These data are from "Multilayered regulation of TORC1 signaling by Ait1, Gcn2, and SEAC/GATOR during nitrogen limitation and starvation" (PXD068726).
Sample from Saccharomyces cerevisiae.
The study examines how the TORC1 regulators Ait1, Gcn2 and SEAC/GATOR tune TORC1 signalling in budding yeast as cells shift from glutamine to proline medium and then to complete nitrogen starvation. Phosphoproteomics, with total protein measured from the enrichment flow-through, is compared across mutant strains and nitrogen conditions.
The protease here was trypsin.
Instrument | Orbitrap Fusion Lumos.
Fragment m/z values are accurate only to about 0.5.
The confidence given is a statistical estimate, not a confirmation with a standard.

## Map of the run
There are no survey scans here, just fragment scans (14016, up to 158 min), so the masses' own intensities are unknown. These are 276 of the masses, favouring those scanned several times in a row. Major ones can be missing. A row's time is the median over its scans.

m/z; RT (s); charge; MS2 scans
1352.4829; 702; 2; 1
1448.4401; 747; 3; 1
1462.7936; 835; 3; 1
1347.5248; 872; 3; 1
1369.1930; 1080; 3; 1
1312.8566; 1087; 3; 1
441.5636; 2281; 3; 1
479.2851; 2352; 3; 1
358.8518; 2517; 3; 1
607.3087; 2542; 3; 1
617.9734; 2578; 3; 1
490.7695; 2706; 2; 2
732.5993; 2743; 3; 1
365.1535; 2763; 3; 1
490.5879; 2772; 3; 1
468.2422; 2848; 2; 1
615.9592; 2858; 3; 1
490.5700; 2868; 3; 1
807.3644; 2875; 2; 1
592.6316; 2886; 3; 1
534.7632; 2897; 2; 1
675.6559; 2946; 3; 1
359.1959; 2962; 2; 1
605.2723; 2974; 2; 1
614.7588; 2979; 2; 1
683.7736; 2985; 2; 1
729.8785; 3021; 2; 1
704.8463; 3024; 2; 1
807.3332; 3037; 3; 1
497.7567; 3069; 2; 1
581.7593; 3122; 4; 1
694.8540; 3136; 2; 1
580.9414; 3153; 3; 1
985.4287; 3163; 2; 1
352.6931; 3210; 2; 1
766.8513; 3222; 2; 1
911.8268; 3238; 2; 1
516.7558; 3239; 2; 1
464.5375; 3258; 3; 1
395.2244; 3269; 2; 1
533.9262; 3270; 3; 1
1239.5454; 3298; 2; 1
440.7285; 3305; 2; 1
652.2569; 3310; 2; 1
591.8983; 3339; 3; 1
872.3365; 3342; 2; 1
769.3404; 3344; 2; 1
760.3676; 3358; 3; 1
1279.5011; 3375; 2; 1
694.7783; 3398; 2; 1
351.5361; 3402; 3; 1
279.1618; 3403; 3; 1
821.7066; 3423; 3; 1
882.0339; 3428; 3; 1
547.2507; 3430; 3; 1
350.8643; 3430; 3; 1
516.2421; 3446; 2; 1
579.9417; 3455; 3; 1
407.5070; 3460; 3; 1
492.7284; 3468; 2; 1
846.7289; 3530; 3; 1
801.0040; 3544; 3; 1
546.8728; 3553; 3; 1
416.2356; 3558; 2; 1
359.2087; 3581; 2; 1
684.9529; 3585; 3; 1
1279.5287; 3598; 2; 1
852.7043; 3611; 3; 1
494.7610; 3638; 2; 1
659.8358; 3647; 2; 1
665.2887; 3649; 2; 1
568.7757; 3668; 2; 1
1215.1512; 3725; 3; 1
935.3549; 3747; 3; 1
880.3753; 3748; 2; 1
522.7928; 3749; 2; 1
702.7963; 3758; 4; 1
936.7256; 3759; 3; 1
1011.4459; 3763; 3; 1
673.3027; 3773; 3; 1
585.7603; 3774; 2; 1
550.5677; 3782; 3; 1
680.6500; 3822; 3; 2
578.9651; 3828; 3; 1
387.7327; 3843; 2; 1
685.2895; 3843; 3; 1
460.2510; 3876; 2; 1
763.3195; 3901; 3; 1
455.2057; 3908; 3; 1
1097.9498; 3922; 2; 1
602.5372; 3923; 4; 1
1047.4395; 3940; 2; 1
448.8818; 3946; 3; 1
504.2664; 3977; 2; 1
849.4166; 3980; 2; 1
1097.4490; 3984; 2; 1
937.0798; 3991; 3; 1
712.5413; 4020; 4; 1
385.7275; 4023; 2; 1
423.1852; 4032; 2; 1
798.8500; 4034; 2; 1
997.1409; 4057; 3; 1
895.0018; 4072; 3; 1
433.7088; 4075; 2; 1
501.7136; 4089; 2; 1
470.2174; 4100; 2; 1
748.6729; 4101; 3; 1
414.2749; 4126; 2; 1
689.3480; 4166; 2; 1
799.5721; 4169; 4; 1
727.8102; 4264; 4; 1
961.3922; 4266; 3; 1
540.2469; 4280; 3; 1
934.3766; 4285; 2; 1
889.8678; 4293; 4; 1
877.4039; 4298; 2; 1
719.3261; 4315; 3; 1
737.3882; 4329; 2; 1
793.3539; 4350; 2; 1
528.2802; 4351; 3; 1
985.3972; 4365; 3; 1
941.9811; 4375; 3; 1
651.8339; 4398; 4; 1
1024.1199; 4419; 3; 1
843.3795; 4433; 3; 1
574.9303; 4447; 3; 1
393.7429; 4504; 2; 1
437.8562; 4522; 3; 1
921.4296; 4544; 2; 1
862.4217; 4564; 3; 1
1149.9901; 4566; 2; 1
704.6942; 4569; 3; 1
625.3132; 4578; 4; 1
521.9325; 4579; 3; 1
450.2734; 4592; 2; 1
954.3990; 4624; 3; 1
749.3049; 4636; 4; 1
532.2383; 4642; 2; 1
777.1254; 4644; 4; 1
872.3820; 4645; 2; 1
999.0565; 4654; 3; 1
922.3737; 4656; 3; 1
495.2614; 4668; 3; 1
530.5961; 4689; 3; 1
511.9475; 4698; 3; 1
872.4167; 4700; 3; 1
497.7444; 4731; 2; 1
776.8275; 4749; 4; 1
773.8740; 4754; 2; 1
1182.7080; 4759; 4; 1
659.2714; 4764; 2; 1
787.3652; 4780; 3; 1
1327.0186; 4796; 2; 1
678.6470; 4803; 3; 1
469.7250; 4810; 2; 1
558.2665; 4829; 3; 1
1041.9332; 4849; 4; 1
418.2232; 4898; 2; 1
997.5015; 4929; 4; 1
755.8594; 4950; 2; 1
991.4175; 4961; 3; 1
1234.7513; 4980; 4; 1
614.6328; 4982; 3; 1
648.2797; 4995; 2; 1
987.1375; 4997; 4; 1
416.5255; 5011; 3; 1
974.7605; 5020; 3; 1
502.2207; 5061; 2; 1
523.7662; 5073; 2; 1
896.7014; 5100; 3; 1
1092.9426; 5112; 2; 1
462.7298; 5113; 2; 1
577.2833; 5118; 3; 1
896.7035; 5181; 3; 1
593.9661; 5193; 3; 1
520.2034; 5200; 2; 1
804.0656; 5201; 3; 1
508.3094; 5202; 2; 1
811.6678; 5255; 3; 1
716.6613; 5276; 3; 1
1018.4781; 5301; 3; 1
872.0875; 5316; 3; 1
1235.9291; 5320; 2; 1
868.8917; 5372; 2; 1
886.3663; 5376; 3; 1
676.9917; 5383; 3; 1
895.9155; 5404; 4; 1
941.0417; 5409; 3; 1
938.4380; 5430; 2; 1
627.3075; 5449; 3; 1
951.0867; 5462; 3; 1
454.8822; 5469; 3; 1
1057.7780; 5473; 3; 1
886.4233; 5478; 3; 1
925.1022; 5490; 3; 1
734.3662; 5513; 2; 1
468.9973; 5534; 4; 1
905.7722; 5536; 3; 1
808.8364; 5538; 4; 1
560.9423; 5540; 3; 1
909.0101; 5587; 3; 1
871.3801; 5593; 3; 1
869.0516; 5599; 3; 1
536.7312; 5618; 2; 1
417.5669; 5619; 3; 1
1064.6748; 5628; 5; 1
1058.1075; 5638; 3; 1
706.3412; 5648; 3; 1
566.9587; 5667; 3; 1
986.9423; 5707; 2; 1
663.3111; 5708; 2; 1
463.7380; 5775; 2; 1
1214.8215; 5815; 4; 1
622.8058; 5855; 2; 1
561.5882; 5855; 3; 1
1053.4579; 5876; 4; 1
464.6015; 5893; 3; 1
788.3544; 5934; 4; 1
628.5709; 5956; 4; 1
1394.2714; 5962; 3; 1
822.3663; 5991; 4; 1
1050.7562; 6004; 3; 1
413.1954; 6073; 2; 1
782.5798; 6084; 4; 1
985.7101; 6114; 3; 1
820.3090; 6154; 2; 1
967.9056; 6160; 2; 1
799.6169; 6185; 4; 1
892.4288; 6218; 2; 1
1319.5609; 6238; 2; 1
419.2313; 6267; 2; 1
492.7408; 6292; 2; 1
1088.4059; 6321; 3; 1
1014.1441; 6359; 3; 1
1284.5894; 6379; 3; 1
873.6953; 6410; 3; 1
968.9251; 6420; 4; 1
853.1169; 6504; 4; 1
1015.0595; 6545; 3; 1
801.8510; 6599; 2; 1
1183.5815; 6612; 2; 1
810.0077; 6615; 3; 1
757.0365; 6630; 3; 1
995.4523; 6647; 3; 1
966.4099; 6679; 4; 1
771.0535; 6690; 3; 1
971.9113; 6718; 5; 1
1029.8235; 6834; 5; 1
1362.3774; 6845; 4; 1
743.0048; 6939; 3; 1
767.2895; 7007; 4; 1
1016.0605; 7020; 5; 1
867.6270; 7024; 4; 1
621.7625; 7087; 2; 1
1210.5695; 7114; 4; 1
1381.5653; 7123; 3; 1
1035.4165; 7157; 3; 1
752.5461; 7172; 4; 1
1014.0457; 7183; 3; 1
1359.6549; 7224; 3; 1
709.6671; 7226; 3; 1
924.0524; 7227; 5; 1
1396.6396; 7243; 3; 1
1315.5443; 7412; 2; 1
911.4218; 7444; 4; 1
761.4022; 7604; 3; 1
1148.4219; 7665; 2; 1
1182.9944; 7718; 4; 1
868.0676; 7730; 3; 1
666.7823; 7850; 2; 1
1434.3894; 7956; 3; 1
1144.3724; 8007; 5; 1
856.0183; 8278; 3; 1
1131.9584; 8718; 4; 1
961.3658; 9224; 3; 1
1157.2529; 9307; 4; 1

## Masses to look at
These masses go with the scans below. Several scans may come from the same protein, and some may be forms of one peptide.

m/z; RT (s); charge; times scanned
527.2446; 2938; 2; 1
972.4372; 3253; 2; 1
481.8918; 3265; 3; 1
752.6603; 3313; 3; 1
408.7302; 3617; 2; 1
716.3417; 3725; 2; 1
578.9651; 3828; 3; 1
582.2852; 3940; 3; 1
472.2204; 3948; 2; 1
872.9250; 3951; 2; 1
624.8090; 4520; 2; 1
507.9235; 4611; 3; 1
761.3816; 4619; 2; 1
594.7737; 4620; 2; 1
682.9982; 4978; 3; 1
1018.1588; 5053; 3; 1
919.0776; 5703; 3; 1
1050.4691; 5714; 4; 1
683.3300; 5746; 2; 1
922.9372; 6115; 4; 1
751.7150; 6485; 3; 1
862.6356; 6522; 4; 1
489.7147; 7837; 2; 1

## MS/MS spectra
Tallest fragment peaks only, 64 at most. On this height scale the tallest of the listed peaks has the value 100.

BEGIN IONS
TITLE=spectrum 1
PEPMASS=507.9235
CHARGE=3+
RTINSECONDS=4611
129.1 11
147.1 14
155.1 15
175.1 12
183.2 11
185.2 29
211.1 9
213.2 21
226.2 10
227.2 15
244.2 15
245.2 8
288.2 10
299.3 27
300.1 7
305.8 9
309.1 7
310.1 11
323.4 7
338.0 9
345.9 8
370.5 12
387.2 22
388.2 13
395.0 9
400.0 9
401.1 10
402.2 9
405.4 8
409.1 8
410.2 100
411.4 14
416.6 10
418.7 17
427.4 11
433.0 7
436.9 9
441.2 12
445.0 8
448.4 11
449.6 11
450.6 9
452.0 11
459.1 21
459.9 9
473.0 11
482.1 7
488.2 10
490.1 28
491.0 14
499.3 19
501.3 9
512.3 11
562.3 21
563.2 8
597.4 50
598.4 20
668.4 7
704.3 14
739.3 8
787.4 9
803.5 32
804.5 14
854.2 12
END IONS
Possible peptides:
1. RSS[Phospho]AQEDAPIVIR (moderate, 70%)
2. RS[Phospho]SAQEDAPIVIR (very weak, 30%)
The doubt is over which residue is modified.
Fragment annotation for the leading candidate: a1 = 129.1; y1 = 175.1; b2 = 244.2; y2 = 288.2; b5++ = 305.8; y3 = 387.2; b4 = 482.1; y5 = 597.4; y5 iso1 = 598.4; y6 = 668.4; b6 = 739.3; b7 = 854.2

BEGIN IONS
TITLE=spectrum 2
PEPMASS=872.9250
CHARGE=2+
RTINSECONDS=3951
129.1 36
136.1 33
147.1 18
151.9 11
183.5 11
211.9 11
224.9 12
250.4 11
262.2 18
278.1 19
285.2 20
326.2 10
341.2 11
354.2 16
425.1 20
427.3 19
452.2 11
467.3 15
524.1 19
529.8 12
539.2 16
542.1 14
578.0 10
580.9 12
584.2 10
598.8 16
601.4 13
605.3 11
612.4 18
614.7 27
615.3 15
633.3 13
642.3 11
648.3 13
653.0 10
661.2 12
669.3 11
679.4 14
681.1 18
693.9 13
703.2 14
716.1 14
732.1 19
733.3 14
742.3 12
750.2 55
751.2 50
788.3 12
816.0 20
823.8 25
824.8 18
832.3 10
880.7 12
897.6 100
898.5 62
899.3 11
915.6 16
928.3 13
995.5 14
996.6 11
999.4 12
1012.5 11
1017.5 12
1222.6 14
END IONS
Possible peptides:
1. RKS[Phospho]ITTIDPNNYDK (strong, 95%)
Fragment annotation: a1 = 129.1; imm. Y = 136.1; y1 = 147.1; y2 = 262.2; b2 = 285.2; b3-H3PO4 = 354.2; y3 = 425.1; b3 = 452.2; b4-H3PO4 = 467.3; y4 = 539.2; b5-H2O = 648.3; b6-H3PO4 = 669.3; y6 = 750.2; prec-H3PO4++ = 823.8; b8-H3PO4 = 897.6; b8-H3PO4 iso1 = 898.5; b8 = 995.5; b8 iso1 = 996.6; b11-H3PO4 = 1222.6

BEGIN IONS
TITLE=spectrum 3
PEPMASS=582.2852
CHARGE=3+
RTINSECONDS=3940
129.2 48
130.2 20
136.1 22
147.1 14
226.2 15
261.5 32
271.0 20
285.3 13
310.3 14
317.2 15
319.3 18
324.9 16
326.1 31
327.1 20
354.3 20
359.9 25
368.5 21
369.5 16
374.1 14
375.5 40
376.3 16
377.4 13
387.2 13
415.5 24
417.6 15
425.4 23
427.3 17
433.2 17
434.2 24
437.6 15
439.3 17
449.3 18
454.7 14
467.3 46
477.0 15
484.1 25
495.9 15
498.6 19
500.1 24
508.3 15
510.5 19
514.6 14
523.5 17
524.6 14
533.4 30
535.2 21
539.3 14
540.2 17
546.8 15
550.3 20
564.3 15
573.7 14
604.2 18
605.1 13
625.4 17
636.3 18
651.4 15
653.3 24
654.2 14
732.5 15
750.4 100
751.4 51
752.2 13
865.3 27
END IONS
Same neutral mass as scan 2, in a different charge state and at about the same time. The peaks in common include that scan's y1, y3, y4 and y6.
Possible peptides:
1. RKS[Phospho]ITTIDPNNYDK (moderate, 75%)
2. RKSIT[Phospho]TIDPNNYDK (very weak, 15%)
3. RKSITT[Phospho]IDPNNYDK (very weak, 10%)
The doubt is over which residue is modified.
Fragment annotation for the leading candidate: a1 or y1-H2O = 129.2; imm. Y = 136.1; y1 = 147.1; b3-H3PO4 = 354.3; y3 = 425.4; y7++ = 433.2; b3-H2O = 434.2; b8-H3PO4++ = 449.3; b4-H3PO4 = 467.3; b8++ = 498.6; y4 = 539.3; y9++ = 540.2; b9++ = 546.8; y5-NH3 = 636.3; y5 = 653.3; y6 = 750.4; y6 iso1 = 751.4; y7 = 865.3

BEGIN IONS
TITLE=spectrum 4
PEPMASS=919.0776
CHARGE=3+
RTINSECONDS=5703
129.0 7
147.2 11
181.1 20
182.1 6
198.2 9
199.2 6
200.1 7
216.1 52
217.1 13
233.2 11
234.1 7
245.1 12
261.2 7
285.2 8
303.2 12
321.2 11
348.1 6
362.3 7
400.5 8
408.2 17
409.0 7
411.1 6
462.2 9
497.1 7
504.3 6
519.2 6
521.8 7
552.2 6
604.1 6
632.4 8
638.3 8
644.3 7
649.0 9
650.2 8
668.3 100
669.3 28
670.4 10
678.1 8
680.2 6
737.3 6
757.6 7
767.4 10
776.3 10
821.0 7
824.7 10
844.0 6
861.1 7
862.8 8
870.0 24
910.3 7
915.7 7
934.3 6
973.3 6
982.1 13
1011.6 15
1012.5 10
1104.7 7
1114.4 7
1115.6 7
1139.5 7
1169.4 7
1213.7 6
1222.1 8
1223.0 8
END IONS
Possible peptides:
1. SQSQTYDSISHTQNS[Phospho]PFVPYSSSK (strong, 85%)
2. SQSQTYDSIS[Phospho]HTQNSPFVPYSSSK (very weak, 5%)
3. SQSQTYDSISHT[Phospho]QNSPFVPYSSSK (very weak, 5%)
The doubt is over which residue is modified.
Fragment annotation for the leading candidate: y1 = 147.2; b2-H2O = 198.2; b2 = 216.1; b3-H2O = 285.2; b3 or y3-H2O = 303.2; y3 = 321.2; y4 = 408.2; a5 = 504.3; y6 = 668.3; y6 iso1 = 669.3; y7 = 767.4; y15-H3PO4++ = 824.7; y18-H3PO4++ = 982.1; y9 = 1011.6; y9 iso1 = 1012.5

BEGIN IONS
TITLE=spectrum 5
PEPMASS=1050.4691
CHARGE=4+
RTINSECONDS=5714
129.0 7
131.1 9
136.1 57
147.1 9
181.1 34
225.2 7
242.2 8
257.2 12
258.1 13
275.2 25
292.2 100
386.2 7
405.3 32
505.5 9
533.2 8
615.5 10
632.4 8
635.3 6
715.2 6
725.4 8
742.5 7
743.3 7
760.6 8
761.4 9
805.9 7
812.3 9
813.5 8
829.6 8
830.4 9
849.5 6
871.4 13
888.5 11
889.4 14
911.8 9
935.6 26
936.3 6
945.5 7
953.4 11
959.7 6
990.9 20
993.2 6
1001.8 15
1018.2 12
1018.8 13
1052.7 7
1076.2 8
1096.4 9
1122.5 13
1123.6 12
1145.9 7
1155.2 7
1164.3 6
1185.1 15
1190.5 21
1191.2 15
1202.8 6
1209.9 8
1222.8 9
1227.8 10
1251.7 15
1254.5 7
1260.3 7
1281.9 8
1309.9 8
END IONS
Possible peptides:
1. YQLQPDDSHYDEEREASKLDPTS[Phospho]YEAYQQQTQQK (very weak, 30%)
2. YQLQPDDSHYDEEREASKLDPT[Phospho]SYEAYQQQTQQK (very weak, 25%)
3. YQLQPDDSHYDEEREAS[Phospho]KLDPTSYEAYQQQTQQK (very weak, 15%)
4. YQLQPDDS[Phospho]HYDEEREASKLDPTSYEAYQQQTQQK (very weak, 5%)
The doubt is over which residue is modified.
Fragment annotation for the leading candidate: imm. Y = 136.1; y1 = 147.1; y2-H2O = 257.2; y2 = 275.2; b2 = 292.2; y3-NH3 = 386.2; b3 = 405.3; b4 = 533.2; y5 = 632.4; y6 = 760.6; y7-NH3 = 871.4; y7 = 888.5; b14++ = 889.4; b15++ = 953.4; b18++ = 1096.4; y9 = 1122.5; y10 = 1251.7; b22++ = 1309.9

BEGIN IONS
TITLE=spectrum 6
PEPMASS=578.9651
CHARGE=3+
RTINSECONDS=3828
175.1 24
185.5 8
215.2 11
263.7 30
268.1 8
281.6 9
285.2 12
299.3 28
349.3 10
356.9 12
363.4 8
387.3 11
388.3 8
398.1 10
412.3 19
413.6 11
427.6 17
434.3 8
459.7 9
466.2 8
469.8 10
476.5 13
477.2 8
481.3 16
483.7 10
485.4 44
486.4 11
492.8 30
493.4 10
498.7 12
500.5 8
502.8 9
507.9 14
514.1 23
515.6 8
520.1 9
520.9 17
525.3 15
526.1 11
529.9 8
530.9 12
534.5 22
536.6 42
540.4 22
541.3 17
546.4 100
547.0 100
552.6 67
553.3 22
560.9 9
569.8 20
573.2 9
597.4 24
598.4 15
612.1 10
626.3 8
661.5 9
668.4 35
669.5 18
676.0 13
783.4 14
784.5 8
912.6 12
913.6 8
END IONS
Possible peptides:
1. GRRS[Phospho]SAQEDAPIVIR (moderate, 65%)
2. GRRSS[Phospho]AQEDAPIVIR (very weak, 35%)
The doubt is over which residue is modified.
Fragment annotation for the leading candidate: y1 = 175.1; b5-H3PO4++ = 263.7; b6-H3PO4++ or y5++ = 299.3; b7-H3PO4++ = 363.4; y3 = 387.3; b7++ = 412.3; b9-H3PO4++ = 485.4; y4 = 500.5; y9++ or b10-H3PO4++ = 520.9; b9++ = 534.5; prec-H3PO4+++ = 546.4; b10++ or b11-H3PO4++ = 569.8; prec-H2O+++ = 573.2; y5 = 597.4; b12-H3PO4++ = 626.3; y6 = 668.4; y6 iso1 = 669.5; y7 = 783.4; y7 iso1 = 784.5; y8 = 912.6; y8 iso1 = 913.6

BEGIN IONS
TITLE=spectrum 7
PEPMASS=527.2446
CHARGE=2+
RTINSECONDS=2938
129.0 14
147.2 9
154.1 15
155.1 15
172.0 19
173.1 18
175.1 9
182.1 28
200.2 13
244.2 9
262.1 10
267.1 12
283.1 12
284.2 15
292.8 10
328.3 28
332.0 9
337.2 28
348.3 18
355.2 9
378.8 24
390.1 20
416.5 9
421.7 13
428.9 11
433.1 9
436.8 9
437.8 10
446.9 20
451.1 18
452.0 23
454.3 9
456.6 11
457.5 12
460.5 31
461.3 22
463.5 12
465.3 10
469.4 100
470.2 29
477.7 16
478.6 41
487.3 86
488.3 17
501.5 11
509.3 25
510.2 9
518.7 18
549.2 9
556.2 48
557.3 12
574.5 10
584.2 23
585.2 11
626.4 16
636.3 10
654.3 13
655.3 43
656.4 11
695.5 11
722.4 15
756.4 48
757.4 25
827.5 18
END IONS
Possible peptides:
1. QATVS[Phospho]PNTR (very strong, 98%)
Fragment annotation: a2 = 172.0; y1 = 175.1; b2-H2O = 182.1; b2 = 200.2; y4++ = 244.2; b3-H2O = 283.1; b3-NH3 = 284.2; y3 = 390.1; b5-H3PO4 = 469.4; b5-H3PO4 iso1 = 470.2; prec-H3PO4++ = 478.6; y4 = 487.3; y4 iso1 = 488.3; b5-H2O = 549.2; y5-H3PO4 = 556.2; y5-H3PO4 iso1 = 557.3; y5 = 654.3; y6-H3PO4 = 655.3; y6-H3PO4 iso1 = 656.4; y7-H3PO4 = 756.4; y7-H3PO4 iso1 = 757.4; y8-H3PO4 = 827.5

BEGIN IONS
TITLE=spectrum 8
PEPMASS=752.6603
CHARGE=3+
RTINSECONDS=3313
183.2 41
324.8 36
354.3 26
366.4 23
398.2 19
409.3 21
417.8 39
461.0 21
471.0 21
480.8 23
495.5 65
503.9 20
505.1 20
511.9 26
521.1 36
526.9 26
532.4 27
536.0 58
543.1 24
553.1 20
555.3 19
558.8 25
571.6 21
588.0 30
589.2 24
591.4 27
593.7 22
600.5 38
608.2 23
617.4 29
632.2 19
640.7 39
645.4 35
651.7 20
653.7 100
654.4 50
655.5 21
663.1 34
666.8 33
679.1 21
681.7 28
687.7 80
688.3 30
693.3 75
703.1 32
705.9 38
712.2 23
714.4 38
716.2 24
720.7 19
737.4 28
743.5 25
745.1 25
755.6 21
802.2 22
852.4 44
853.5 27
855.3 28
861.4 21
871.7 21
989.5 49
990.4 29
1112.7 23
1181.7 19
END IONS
Possible peptides:
1. RNTSHS[Phospho]IT[Phospho]PIHDESTSASR (very weak, 25%)
2. RNTS[Phospho]HS[Phospho]ITPIHDESTSASR (very weak, 15%)
3. RNTS[Phospho]HSIT[Phospho]PIHDESTSASR (very weak, 15%)
4. RNT[Phospho]SHS[Phospho]ITPIHDESTSASR (very weak, 10%)
The doubt is over which residue is modified.
Fragment annotation for the leading candidate: b3-H2O = 354.3; y9++ = 495.5; y5 = 521.1; y6-NH3 or y11-H2O++ = 591.4; y11++ = 600.5; y6 = 608.2; b11-H3PO4++ = 653.7; b11++ = 703.1; y7 = 737.4; y8 = 852.4; y8 iso1 = 853.5; y9 = 989.5; y9 iso1 = 990.4

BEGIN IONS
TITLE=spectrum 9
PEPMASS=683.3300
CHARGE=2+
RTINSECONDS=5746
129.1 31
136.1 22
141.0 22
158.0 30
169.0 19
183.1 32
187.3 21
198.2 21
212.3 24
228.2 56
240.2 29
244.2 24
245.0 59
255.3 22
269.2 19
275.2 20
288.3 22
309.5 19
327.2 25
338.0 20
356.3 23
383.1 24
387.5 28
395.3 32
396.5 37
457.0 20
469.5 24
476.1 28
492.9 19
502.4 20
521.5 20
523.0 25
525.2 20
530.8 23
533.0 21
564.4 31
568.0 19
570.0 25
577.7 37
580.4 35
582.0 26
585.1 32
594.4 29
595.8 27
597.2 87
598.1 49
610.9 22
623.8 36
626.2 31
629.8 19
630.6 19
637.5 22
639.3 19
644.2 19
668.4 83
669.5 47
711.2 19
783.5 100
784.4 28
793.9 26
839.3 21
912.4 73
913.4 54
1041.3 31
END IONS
Possible peptides:
1. SS[Phospho]AQEDAPIVIR (moderate, 70%)
2. S[Phospho]SAQEDAPIVIR (very weak, 30%)
The doubt is over which residue is modified.
Fragment annotation for the leading candidate: y1-NH3 = 158.0; b3-H3PO4 = 228.2; y2 = 288.3; y8++ = 457.0; y5 = 597.2; y6 = 668.4; y6 iso1 = 669.5; y7 = 783.5; y7 iso1 = 784.4; y8 = 912.4; y8 iso1 = 913.4

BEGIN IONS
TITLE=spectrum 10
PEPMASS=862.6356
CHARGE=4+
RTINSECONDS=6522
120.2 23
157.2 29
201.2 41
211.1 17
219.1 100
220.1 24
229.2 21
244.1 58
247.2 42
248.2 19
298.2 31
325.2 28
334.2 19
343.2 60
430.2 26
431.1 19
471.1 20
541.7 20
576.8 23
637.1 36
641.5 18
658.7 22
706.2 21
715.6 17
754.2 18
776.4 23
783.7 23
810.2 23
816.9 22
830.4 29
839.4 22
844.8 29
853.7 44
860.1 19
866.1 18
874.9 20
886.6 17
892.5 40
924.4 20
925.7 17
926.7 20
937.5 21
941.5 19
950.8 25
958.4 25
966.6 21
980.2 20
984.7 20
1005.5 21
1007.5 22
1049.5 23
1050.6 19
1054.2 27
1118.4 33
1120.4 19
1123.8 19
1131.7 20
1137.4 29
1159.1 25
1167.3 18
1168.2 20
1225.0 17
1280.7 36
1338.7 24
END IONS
Possible peptides:
1. VFSPMNPINDSHFNENIELS[Phospho]PHQHATS[Phospho]PK (weak, 60%)
2. VFSPMNPINDS[Phospho]HFNENIELSPHQHATS[Phospho]PK (very weak, 25%)
3. VFS[Phospho]PMNPINDSHFNENIELSPHQHATS[Phospho]PK (very weak, 5%)
The doubt is over which residue is modified.
Fragment annotation for the leading candidate: imm. F = 120.2; y3-H3PO4++ = 157.2; a2 = 219.1; b2-H2O = 229.2; y2 = 244.1; b2 = 247.2; b3 = 334.2; y9++ = 541.7; y20+++ = 816.9; y7-H2O = 830.4; y14++ = 860.1; b8 = 886.6; y22+++ = 892.5; y15++ = 924.4; y19-H3PO4++ = 1118.4; y18++ = 1123.8; y19++ = 1167.3; y20++ = 1225.0

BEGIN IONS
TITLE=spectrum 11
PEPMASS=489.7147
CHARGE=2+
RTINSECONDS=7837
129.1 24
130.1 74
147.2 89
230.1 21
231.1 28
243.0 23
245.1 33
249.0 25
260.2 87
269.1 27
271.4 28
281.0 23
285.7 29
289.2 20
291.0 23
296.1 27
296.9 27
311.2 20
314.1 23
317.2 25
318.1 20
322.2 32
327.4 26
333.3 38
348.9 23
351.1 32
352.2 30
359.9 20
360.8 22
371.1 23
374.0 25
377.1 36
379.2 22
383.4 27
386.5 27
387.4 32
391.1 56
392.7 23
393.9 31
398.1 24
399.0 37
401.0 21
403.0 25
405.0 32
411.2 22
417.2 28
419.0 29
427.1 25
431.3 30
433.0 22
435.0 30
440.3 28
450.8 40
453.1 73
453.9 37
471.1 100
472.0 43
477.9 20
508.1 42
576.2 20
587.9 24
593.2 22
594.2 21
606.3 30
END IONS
Possible peptides: unassigned

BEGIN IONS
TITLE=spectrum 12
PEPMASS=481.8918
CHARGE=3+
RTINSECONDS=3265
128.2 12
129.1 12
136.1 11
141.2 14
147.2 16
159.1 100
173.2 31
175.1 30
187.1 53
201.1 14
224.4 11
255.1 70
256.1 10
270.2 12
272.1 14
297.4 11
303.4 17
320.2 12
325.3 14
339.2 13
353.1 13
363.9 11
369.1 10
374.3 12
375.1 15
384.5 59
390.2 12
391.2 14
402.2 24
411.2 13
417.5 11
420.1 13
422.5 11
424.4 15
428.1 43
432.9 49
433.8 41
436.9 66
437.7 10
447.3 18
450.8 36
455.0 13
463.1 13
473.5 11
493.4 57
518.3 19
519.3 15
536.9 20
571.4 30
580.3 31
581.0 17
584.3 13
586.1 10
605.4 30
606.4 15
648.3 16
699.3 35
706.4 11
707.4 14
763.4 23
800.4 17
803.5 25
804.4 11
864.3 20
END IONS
Possible peptides:
1. DASSLS[Phospho]PTSAGSRK (very strong, 98%)
Fragment annotation: y1 = 147.2; a2 = 159.1; b2 = 187.1; y4++ = 224.4; y2 or y6++ = 303.4; y3 = 390.2; y8++ = 402.2; b8++ or y12+++ = 420.1; y9-H3PO4++ = 436.9; y4 = 447.3; y10-H3PO4++ = 493.4; y5 = 518.3; y11-H3PO4++ = 536.9; b12++ = 571.4; y12-H3PO4++ = 580.3; y11++ = 586.1; y6 = 605.4; y6 iso1 = 606.4; y7 = 706.4; y8 = 803.5; y8 iso1 = 804.4

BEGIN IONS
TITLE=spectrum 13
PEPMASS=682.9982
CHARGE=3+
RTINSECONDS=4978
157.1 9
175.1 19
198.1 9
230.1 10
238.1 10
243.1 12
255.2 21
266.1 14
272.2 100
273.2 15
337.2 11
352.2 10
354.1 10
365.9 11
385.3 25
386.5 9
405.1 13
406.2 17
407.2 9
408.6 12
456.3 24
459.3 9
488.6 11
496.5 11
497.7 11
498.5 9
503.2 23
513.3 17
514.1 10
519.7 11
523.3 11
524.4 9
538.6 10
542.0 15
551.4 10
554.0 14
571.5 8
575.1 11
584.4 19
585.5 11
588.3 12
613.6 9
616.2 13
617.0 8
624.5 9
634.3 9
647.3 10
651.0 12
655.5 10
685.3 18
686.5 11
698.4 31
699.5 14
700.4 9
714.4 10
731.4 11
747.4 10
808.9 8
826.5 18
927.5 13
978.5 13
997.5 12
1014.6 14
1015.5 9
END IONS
Possible peptides:
1. QPQS[Phospho]PLSSQSTQNQAIPR (strong, 90%)
Fragment annotation: y1-H2O = 157.1; y1 = 175.1; a2 = 198.1; y2 = 272.2; b3-NH3 = 337.2; b3 = 354.1; y3 = 385.3; y4 = 456.3; b4-H2O = 503.2; y5 = 584.4; y6 = 698.4; y6 iso1 = 699.5; b6 = 731.4; b14-H3PO4++ = 747.4; y7 = 826.5; y8 = 927.5; y9 = 1014.6; y9 iso1 = 1015.5

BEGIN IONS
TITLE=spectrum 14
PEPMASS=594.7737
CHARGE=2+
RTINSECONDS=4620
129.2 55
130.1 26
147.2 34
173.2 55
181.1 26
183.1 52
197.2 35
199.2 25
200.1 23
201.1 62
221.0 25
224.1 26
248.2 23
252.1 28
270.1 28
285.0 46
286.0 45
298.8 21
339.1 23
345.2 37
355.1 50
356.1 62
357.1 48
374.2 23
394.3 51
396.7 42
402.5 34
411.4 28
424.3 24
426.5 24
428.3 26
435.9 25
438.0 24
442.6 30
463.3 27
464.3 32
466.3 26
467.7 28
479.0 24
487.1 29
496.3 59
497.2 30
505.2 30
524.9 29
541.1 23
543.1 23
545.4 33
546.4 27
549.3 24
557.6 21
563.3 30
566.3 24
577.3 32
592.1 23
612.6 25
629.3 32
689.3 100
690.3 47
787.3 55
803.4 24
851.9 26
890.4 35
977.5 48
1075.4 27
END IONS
Possible peptides:
1. ISSNPQS[Phospho]FTK (moderate, 80%)
2. ISSNPQSFT[Phospho]K (very weak, 15%)
The doubt is over which residue is modified.
Fragment annotation for the leading candidate: y1-H2O = 129.2; y1 = 147.2; a2 = 173.2; b2-H2O = 183.1; b2 = 201.1; y2 = 248.2; b3-H2O = 270.1; y6-H3PO4++ = 345.2; a4 = 374.2; y6++ = 394.3; y4-H3PO4 = 464.3; y6-H3PO4 = 689.3; y5 = 690.3; y6 = 787.3; y7-H3PO4 = 803.4; y8-H3PO4 = 890.4; y9-H3PO4 = 977.5; y9 = 1075.4

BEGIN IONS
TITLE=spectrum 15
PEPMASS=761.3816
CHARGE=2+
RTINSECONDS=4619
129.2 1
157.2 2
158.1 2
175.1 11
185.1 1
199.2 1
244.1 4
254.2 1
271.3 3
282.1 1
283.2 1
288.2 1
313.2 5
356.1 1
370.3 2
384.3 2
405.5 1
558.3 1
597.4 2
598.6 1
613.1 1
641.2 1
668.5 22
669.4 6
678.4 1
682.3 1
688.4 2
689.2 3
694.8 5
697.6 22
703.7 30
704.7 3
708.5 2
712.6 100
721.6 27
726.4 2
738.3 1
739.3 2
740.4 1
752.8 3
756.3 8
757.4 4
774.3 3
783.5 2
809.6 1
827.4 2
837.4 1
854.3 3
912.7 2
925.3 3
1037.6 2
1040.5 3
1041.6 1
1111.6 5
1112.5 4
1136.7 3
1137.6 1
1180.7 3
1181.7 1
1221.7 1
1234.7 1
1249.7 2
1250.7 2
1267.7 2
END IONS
Possible peptides:
1. RSS[Phospho]AQEDAPIVIR (strong, 95%)
2. RS[Phospho]SAQEDAPIVIR (very weak, 5%)
The doubt is over which residue is modified.
Fragment annotation for the leading candidate: y1 = 175.1; b2 = 244.1; y2-NH3 = 271.3; b3-H3PO4 = 313.2; b4-H3PO4 = 384.3; y5 = 597.4; y6 = 668.5; y6 iso1 = 669.4; prec-H3PO4++ = 712.6; b6 = 739.3; b6 iso1 = 740.4; b7-H3PO4 = 756.3; b7-H3PO4 iso1 = 757.4; y7 = 783.5; b8-H3PO4 = 827.4; b7 = 854.3; b8 = 925.3; y9 = 1040.5; y9 iso1 = 1041.6; y10 = 1111.6; y10 iso1 = 1112.5; b11-H3PO4 = 1136.7; b11-H3PO4 iso1 = 1137.6; y11-H3PO4 = 1180.7; y11-H3PO4 iso1 = 1181.7; b12-H3PO4 = 1249.7; b12-H3PO4 iso1 = 1250.7; y12-H3PO4 = 1267.7

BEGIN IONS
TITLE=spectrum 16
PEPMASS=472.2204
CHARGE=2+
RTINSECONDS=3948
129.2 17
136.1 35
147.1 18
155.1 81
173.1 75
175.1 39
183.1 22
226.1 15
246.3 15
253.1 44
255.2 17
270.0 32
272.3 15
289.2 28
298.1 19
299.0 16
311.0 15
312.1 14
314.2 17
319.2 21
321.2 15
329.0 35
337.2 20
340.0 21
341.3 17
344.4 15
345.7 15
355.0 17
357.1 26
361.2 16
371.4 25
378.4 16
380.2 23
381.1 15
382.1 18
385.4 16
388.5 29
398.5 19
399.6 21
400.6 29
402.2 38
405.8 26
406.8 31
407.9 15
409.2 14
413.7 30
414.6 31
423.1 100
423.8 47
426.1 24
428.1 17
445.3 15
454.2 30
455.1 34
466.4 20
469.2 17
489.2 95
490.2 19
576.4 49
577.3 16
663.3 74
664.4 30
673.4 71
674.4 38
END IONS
Possible peptides:
1. S[Phospho]ISSSLNR (very strong, 99%)
Fragment annotation: y1 = 175.1; b2-H3PO4 = 183.1; a2 = 253.1; y2 = 289.2; b4-H3PO4 = 357.1; y3 = 402.2; prec-H3PO4++ = 423.1; b4 = 455.1; y4 = 489.2; y4 iso1 = 490.2; y5 = 576.4; y5 iso1 = 577.3; y6 = 663.3; y6 iso1 = 664.4

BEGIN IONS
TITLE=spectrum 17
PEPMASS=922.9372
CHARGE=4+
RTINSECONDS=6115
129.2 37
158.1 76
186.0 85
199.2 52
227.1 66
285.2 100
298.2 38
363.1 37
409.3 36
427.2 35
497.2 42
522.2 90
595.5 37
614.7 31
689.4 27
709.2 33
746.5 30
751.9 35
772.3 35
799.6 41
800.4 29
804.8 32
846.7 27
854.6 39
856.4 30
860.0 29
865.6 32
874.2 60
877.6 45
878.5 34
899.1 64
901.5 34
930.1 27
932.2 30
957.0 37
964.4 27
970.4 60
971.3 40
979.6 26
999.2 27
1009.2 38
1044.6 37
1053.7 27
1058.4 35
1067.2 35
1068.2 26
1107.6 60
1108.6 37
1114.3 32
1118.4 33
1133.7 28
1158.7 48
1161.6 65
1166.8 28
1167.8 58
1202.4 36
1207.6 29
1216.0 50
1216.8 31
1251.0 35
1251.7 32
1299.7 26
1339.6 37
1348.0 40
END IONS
Possible peptides:
1. NAVSTKPTPPPAPEASAESGLSS[Phospho]KVHS[Phospho]YTDLAYR (very weak, 20%)
2. NAVSTKPTPPPAPEAS[Phospho]AESGLSSKVHS[Phospho]YTDLAYR (very weak, 20%)
3. NAVSTKPTPPPAPEAS[Phospho]AESGLSSKVHSYT[Phospho]DLAYR (very weak, 15%)
4. NAVSTKPTPPPAPEASAES[Phospho]GLSSKVHS[Phospho]YTDLAYR (very weak, 10%)
The doubt is over which residue is modified.
Fragment annotation for the leading candidate: a2 = 158.1; b2 = 186.0; b3 = 285.2; y3 = 409.3; y4 = 522.2; b8 = 799.6; y7 = 901.5; b27+++ = 930.1; y25+++ = 932.2; y26+++ = 964.4; y9-H3PO4 = 1107.6; y9-H3PO4 iso1 = 1108.6; a12 = 1133.7; b12 = 1161.6; y21++ = 1216.0; y24-H3PO4++ = 1299.7

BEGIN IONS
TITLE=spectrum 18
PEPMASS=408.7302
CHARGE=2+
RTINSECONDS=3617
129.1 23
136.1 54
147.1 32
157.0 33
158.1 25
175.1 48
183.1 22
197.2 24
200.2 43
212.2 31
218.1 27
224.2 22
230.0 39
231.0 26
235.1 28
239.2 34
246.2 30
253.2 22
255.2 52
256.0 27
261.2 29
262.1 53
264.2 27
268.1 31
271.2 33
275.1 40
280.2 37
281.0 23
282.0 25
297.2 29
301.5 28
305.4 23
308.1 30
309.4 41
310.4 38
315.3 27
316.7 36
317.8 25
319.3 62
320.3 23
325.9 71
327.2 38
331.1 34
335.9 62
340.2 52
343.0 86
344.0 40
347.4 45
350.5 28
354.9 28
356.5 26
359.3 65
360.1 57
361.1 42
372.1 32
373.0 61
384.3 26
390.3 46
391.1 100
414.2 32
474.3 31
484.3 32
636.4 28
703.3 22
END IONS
Possible peptides: no reliable match

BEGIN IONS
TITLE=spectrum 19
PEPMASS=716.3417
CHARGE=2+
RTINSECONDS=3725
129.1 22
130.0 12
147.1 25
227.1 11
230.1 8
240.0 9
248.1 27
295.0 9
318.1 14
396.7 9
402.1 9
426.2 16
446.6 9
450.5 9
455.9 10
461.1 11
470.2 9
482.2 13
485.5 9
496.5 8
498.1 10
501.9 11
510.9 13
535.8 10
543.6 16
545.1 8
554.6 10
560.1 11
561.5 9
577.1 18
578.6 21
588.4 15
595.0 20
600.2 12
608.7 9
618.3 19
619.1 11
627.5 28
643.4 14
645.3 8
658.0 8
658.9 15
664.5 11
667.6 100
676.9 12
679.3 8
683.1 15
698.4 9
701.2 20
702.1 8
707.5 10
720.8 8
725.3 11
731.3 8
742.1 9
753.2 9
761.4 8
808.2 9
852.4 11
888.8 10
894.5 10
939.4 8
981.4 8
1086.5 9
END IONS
Possible peptides:
1. SRIS[Phospho]SNPQSFTK (weak, 60%)
2. SRISS[Phospho]NPQSFTK (very weak, 25%)
3. S[Phospho]RISSNPQSFTK (very weak, 10%)
The doubt is over which residue is modified.
Fragment annotation for the leading candidate: y1-H2O = 129.1; y1 = 147.1; b2-NH3 = 227.1; y2-H2O = 230.1; y2 = 248.1; b4-H3PO4 = 426.2; y4 = 482.2; prec-H3PO4++ = 667.6; b6 = 725.3; b8-H3PO4 = 852.4; b9-H3PO4 = 939.4; b10-H3PO4 = 1086.5

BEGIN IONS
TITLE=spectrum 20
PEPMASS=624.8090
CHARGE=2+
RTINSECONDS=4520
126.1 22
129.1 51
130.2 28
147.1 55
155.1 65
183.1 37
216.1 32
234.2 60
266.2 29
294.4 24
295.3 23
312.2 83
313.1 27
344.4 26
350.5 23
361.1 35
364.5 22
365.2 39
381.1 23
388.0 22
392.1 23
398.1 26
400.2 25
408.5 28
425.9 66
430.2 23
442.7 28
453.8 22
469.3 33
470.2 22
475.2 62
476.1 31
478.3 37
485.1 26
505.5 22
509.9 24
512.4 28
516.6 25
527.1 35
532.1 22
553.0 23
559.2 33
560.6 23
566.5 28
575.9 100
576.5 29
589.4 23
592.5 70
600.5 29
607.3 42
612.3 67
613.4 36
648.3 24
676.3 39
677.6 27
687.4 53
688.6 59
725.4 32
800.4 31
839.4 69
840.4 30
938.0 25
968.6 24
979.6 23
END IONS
Possible peptides:
1. S[Phospho]LENLHLQSK (very strong, 98%)
Fragment annotation: y1-H2O = 129.1; y1 = 147.1; b2-H3PO4 = 183.1; y2 = 234.2; b3-H3PO4 = 312.2; b3-H2O = 392.1; y4 = 475.2; prec-H3PO4++ = 575.9; y5 = 612.3; y5 iso1 = 613.4; b6-H3PO4 = 676.3; y6 = 725.4; y7 = 839.4; y7 iso1 = 840.4; y8 = 968.6

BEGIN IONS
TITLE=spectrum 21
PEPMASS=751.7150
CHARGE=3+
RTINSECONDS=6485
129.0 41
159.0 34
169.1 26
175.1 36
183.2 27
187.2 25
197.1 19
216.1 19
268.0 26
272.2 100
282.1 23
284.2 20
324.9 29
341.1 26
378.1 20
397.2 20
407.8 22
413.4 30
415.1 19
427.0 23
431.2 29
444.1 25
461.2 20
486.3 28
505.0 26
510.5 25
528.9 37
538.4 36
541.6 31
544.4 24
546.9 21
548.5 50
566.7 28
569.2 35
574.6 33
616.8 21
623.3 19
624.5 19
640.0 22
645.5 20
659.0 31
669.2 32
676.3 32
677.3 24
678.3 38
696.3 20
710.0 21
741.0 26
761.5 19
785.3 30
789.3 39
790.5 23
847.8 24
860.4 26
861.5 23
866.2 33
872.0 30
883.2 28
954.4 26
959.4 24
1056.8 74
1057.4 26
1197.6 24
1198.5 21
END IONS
Possible peptides:
1. RDS[Phospho]SIIMANEPVAIKFEPR (weak, 50%)
2. RDSS[Phospho]IIMANEPVAIKFEPR (weak, 50%)
The doubt is over which residue is modified.
Fragment annotation for the leading candidate: a1 = 129.0; y1 = 175.1; y2 = 272.2; b3-H3PO4 = 341.1; y9++ = 528.9; y4 = 548.5; y5 = 676.3; b7-H3PO4 = 785.3; y6 or b14++ = 789.3; y7 = 860.4; b7 = 883.2; b8 = 954.4; y8 = 959.4; y9 = 1056.8; b10 = 1197.6; b10 iso1 = 1198.5

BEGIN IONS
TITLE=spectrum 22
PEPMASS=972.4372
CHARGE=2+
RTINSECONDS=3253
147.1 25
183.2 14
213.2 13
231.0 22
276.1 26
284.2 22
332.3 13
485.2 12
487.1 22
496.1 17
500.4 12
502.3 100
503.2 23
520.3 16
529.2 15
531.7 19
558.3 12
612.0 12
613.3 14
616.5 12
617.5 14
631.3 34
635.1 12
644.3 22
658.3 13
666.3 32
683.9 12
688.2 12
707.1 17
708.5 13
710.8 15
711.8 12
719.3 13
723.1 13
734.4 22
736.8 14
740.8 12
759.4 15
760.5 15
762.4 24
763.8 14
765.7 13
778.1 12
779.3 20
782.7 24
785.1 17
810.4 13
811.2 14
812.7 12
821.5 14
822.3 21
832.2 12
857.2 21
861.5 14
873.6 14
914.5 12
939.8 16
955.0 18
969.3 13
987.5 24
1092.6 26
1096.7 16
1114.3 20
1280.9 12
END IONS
Possible peptides:
1. EATETSS[Phospho]AVQTKEPEEK (very weak, 30%)
2. EATETS[Phospho]SAVQTKEPEEK (very weak, 25%)
3. EATETSSAVQT[Phospho]KEPEEK (very weak, 25%)
4. EATET[Phospho]SSAVQTKEPEEK (very weak, 10%)
The doubt is over which residue is modified.
Fragment annotation for the leading candidate: y1 = 147.1; y2 = 276.1; b3-H2O = 284.2; y4-NH3 = 485.2; y4 = 502.3; y4 iso1 = 503.2; y5-H2O = 613.3; y5 = 631.3; b7-H3PO4 = 688.2; y12++ = 707.1; y13-H3PO4++ = 708.5; y6 = 759.4; b8 = 857.2

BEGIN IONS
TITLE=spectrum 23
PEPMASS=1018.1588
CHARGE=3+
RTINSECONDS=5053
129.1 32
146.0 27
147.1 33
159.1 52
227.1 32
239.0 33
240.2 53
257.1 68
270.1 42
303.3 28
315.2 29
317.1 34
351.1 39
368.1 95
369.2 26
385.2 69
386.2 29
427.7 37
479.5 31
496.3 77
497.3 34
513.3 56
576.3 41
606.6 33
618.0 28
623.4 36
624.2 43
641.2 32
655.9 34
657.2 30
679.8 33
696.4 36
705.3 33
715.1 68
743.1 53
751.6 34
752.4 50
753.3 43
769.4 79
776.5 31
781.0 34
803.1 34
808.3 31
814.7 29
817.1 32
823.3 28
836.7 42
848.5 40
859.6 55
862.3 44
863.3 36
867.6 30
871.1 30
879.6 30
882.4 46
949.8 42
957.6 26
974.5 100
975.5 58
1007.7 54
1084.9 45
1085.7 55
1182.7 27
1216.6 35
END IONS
Possible peptides:
1. QQQQQQQQQQQQWINQPTAENSDLK (strong, 90%)
Fragment annotation: y1 = 147.1; imm. W = 159.1; b2 = 257.1; b3 = 385.2; b4 = 513.3; y5 = 576.3; y6 = 705.3; b6 or b12++ = 769.4; y7 = 776.5; y9-NH3 = 957.6; y9 = 974.5; y9 iso1 = 975.5; y11 = 1216.6

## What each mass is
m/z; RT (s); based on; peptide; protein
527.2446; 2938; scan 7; QATVS[Phospho]PNTR; MSN4
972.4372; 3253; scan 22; EATETSS[Phospho]AVQTKEPEEK (site uncertain); EIS1
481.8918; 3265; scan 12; DASSLS[Phospho]PTSAGSRK; BDF1
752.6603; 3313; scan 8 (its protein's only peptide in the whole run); RNTSHS[Phospho]IT[Phospho]PIHDESTSASR (only a guess); SIP5, if the peptide is right (rests on one peptide)
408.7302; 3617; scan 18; no label; -
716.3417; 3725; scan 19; SRIS[Phospho]SNPQSFTK (site uncertain); YCK3
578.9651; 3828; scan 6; GRRS[Phospho]SAQEDAPIVIR (site uncertain); BDF1
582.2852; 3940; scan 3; RKS[Phospho]ITTIDPNNYDK (site uncertain); MSN4
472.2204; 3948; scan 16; S[Phospho]ISSSLNR; MSN4
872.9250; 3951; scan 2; RKS[Phospho]ITTIDPNNYDK; MSN4
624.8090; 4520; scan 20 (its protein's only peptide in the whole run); S[Phospho]LENLHLQSK; RQT4 (rests on one peptide)
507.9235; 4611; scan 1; RSS[Phospho]AQEDAPIVIR (site uncertain); BDF1
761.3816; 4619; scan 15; RSS[Phospho]AQEDAPIVIR (site uncertain); BDF1
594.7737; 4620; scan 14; ISSNPQS[Phospho]FTK (site uncertain); YCK3
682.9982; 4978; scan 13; QPQS[Phospho]PLSSQSTQNQAIPR; CLA4
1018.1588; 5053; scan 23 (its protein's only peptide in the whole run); QQQQQQQQQQQQWINQPTAENSDLK; FLO8 (rests on one peptide)
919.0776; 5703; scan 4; SQSQTYDSISHTQNS[Phospho]PFVPYSSSK (site uncertain); YCK3
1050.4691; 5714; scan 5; YQLQPDDSHYDEEREASKLDPTS[Phospho]YEAYQQQTQQK (only a guess); YCK2, if the peptide is right
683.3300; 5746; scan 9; SS[Phospho]AQEDAPIVIR (site uncertain); BDF1
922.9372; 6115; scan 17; NAVSTKPTPPPAPEASAESGLSS[Phospho]KVHS[Phospho]YTDLAYR (only a guess); PFK2, if the peptide is right
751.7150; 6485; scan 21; RDS[Phospho]SIIMANEPVAIKFEPR (site uncertain); YCK3
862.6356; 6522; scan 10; VFSPMNPINDSHFNENIELS[Phospho]PHQHATS[Phospho]PK (site uncertain); MSN4
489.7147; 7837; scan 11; no label; -

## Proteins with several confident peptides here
- Scans 1, 6, 9, 12 and 15: 4 peptides of Bromodomain-containing factor 1 (BDF1, P35817). These scans cover residues 266-280 and 610-623 of its 686 residues.
- Scans 2, 3, 7, 10 and 16: 4 peptides of Zinc finger protein MSN4 (MSN4, P33749). These scans cover residues 159-187, 360-367, 519-527 and 556-569 of its 630 residues.
- Scans 4, 14, 19 and 21: 4 peptides of Casein kinase I homolog 3 (YCK3, P39962). These scans cover residues 46-64, 400-411 and 439-462 of its 524 residues.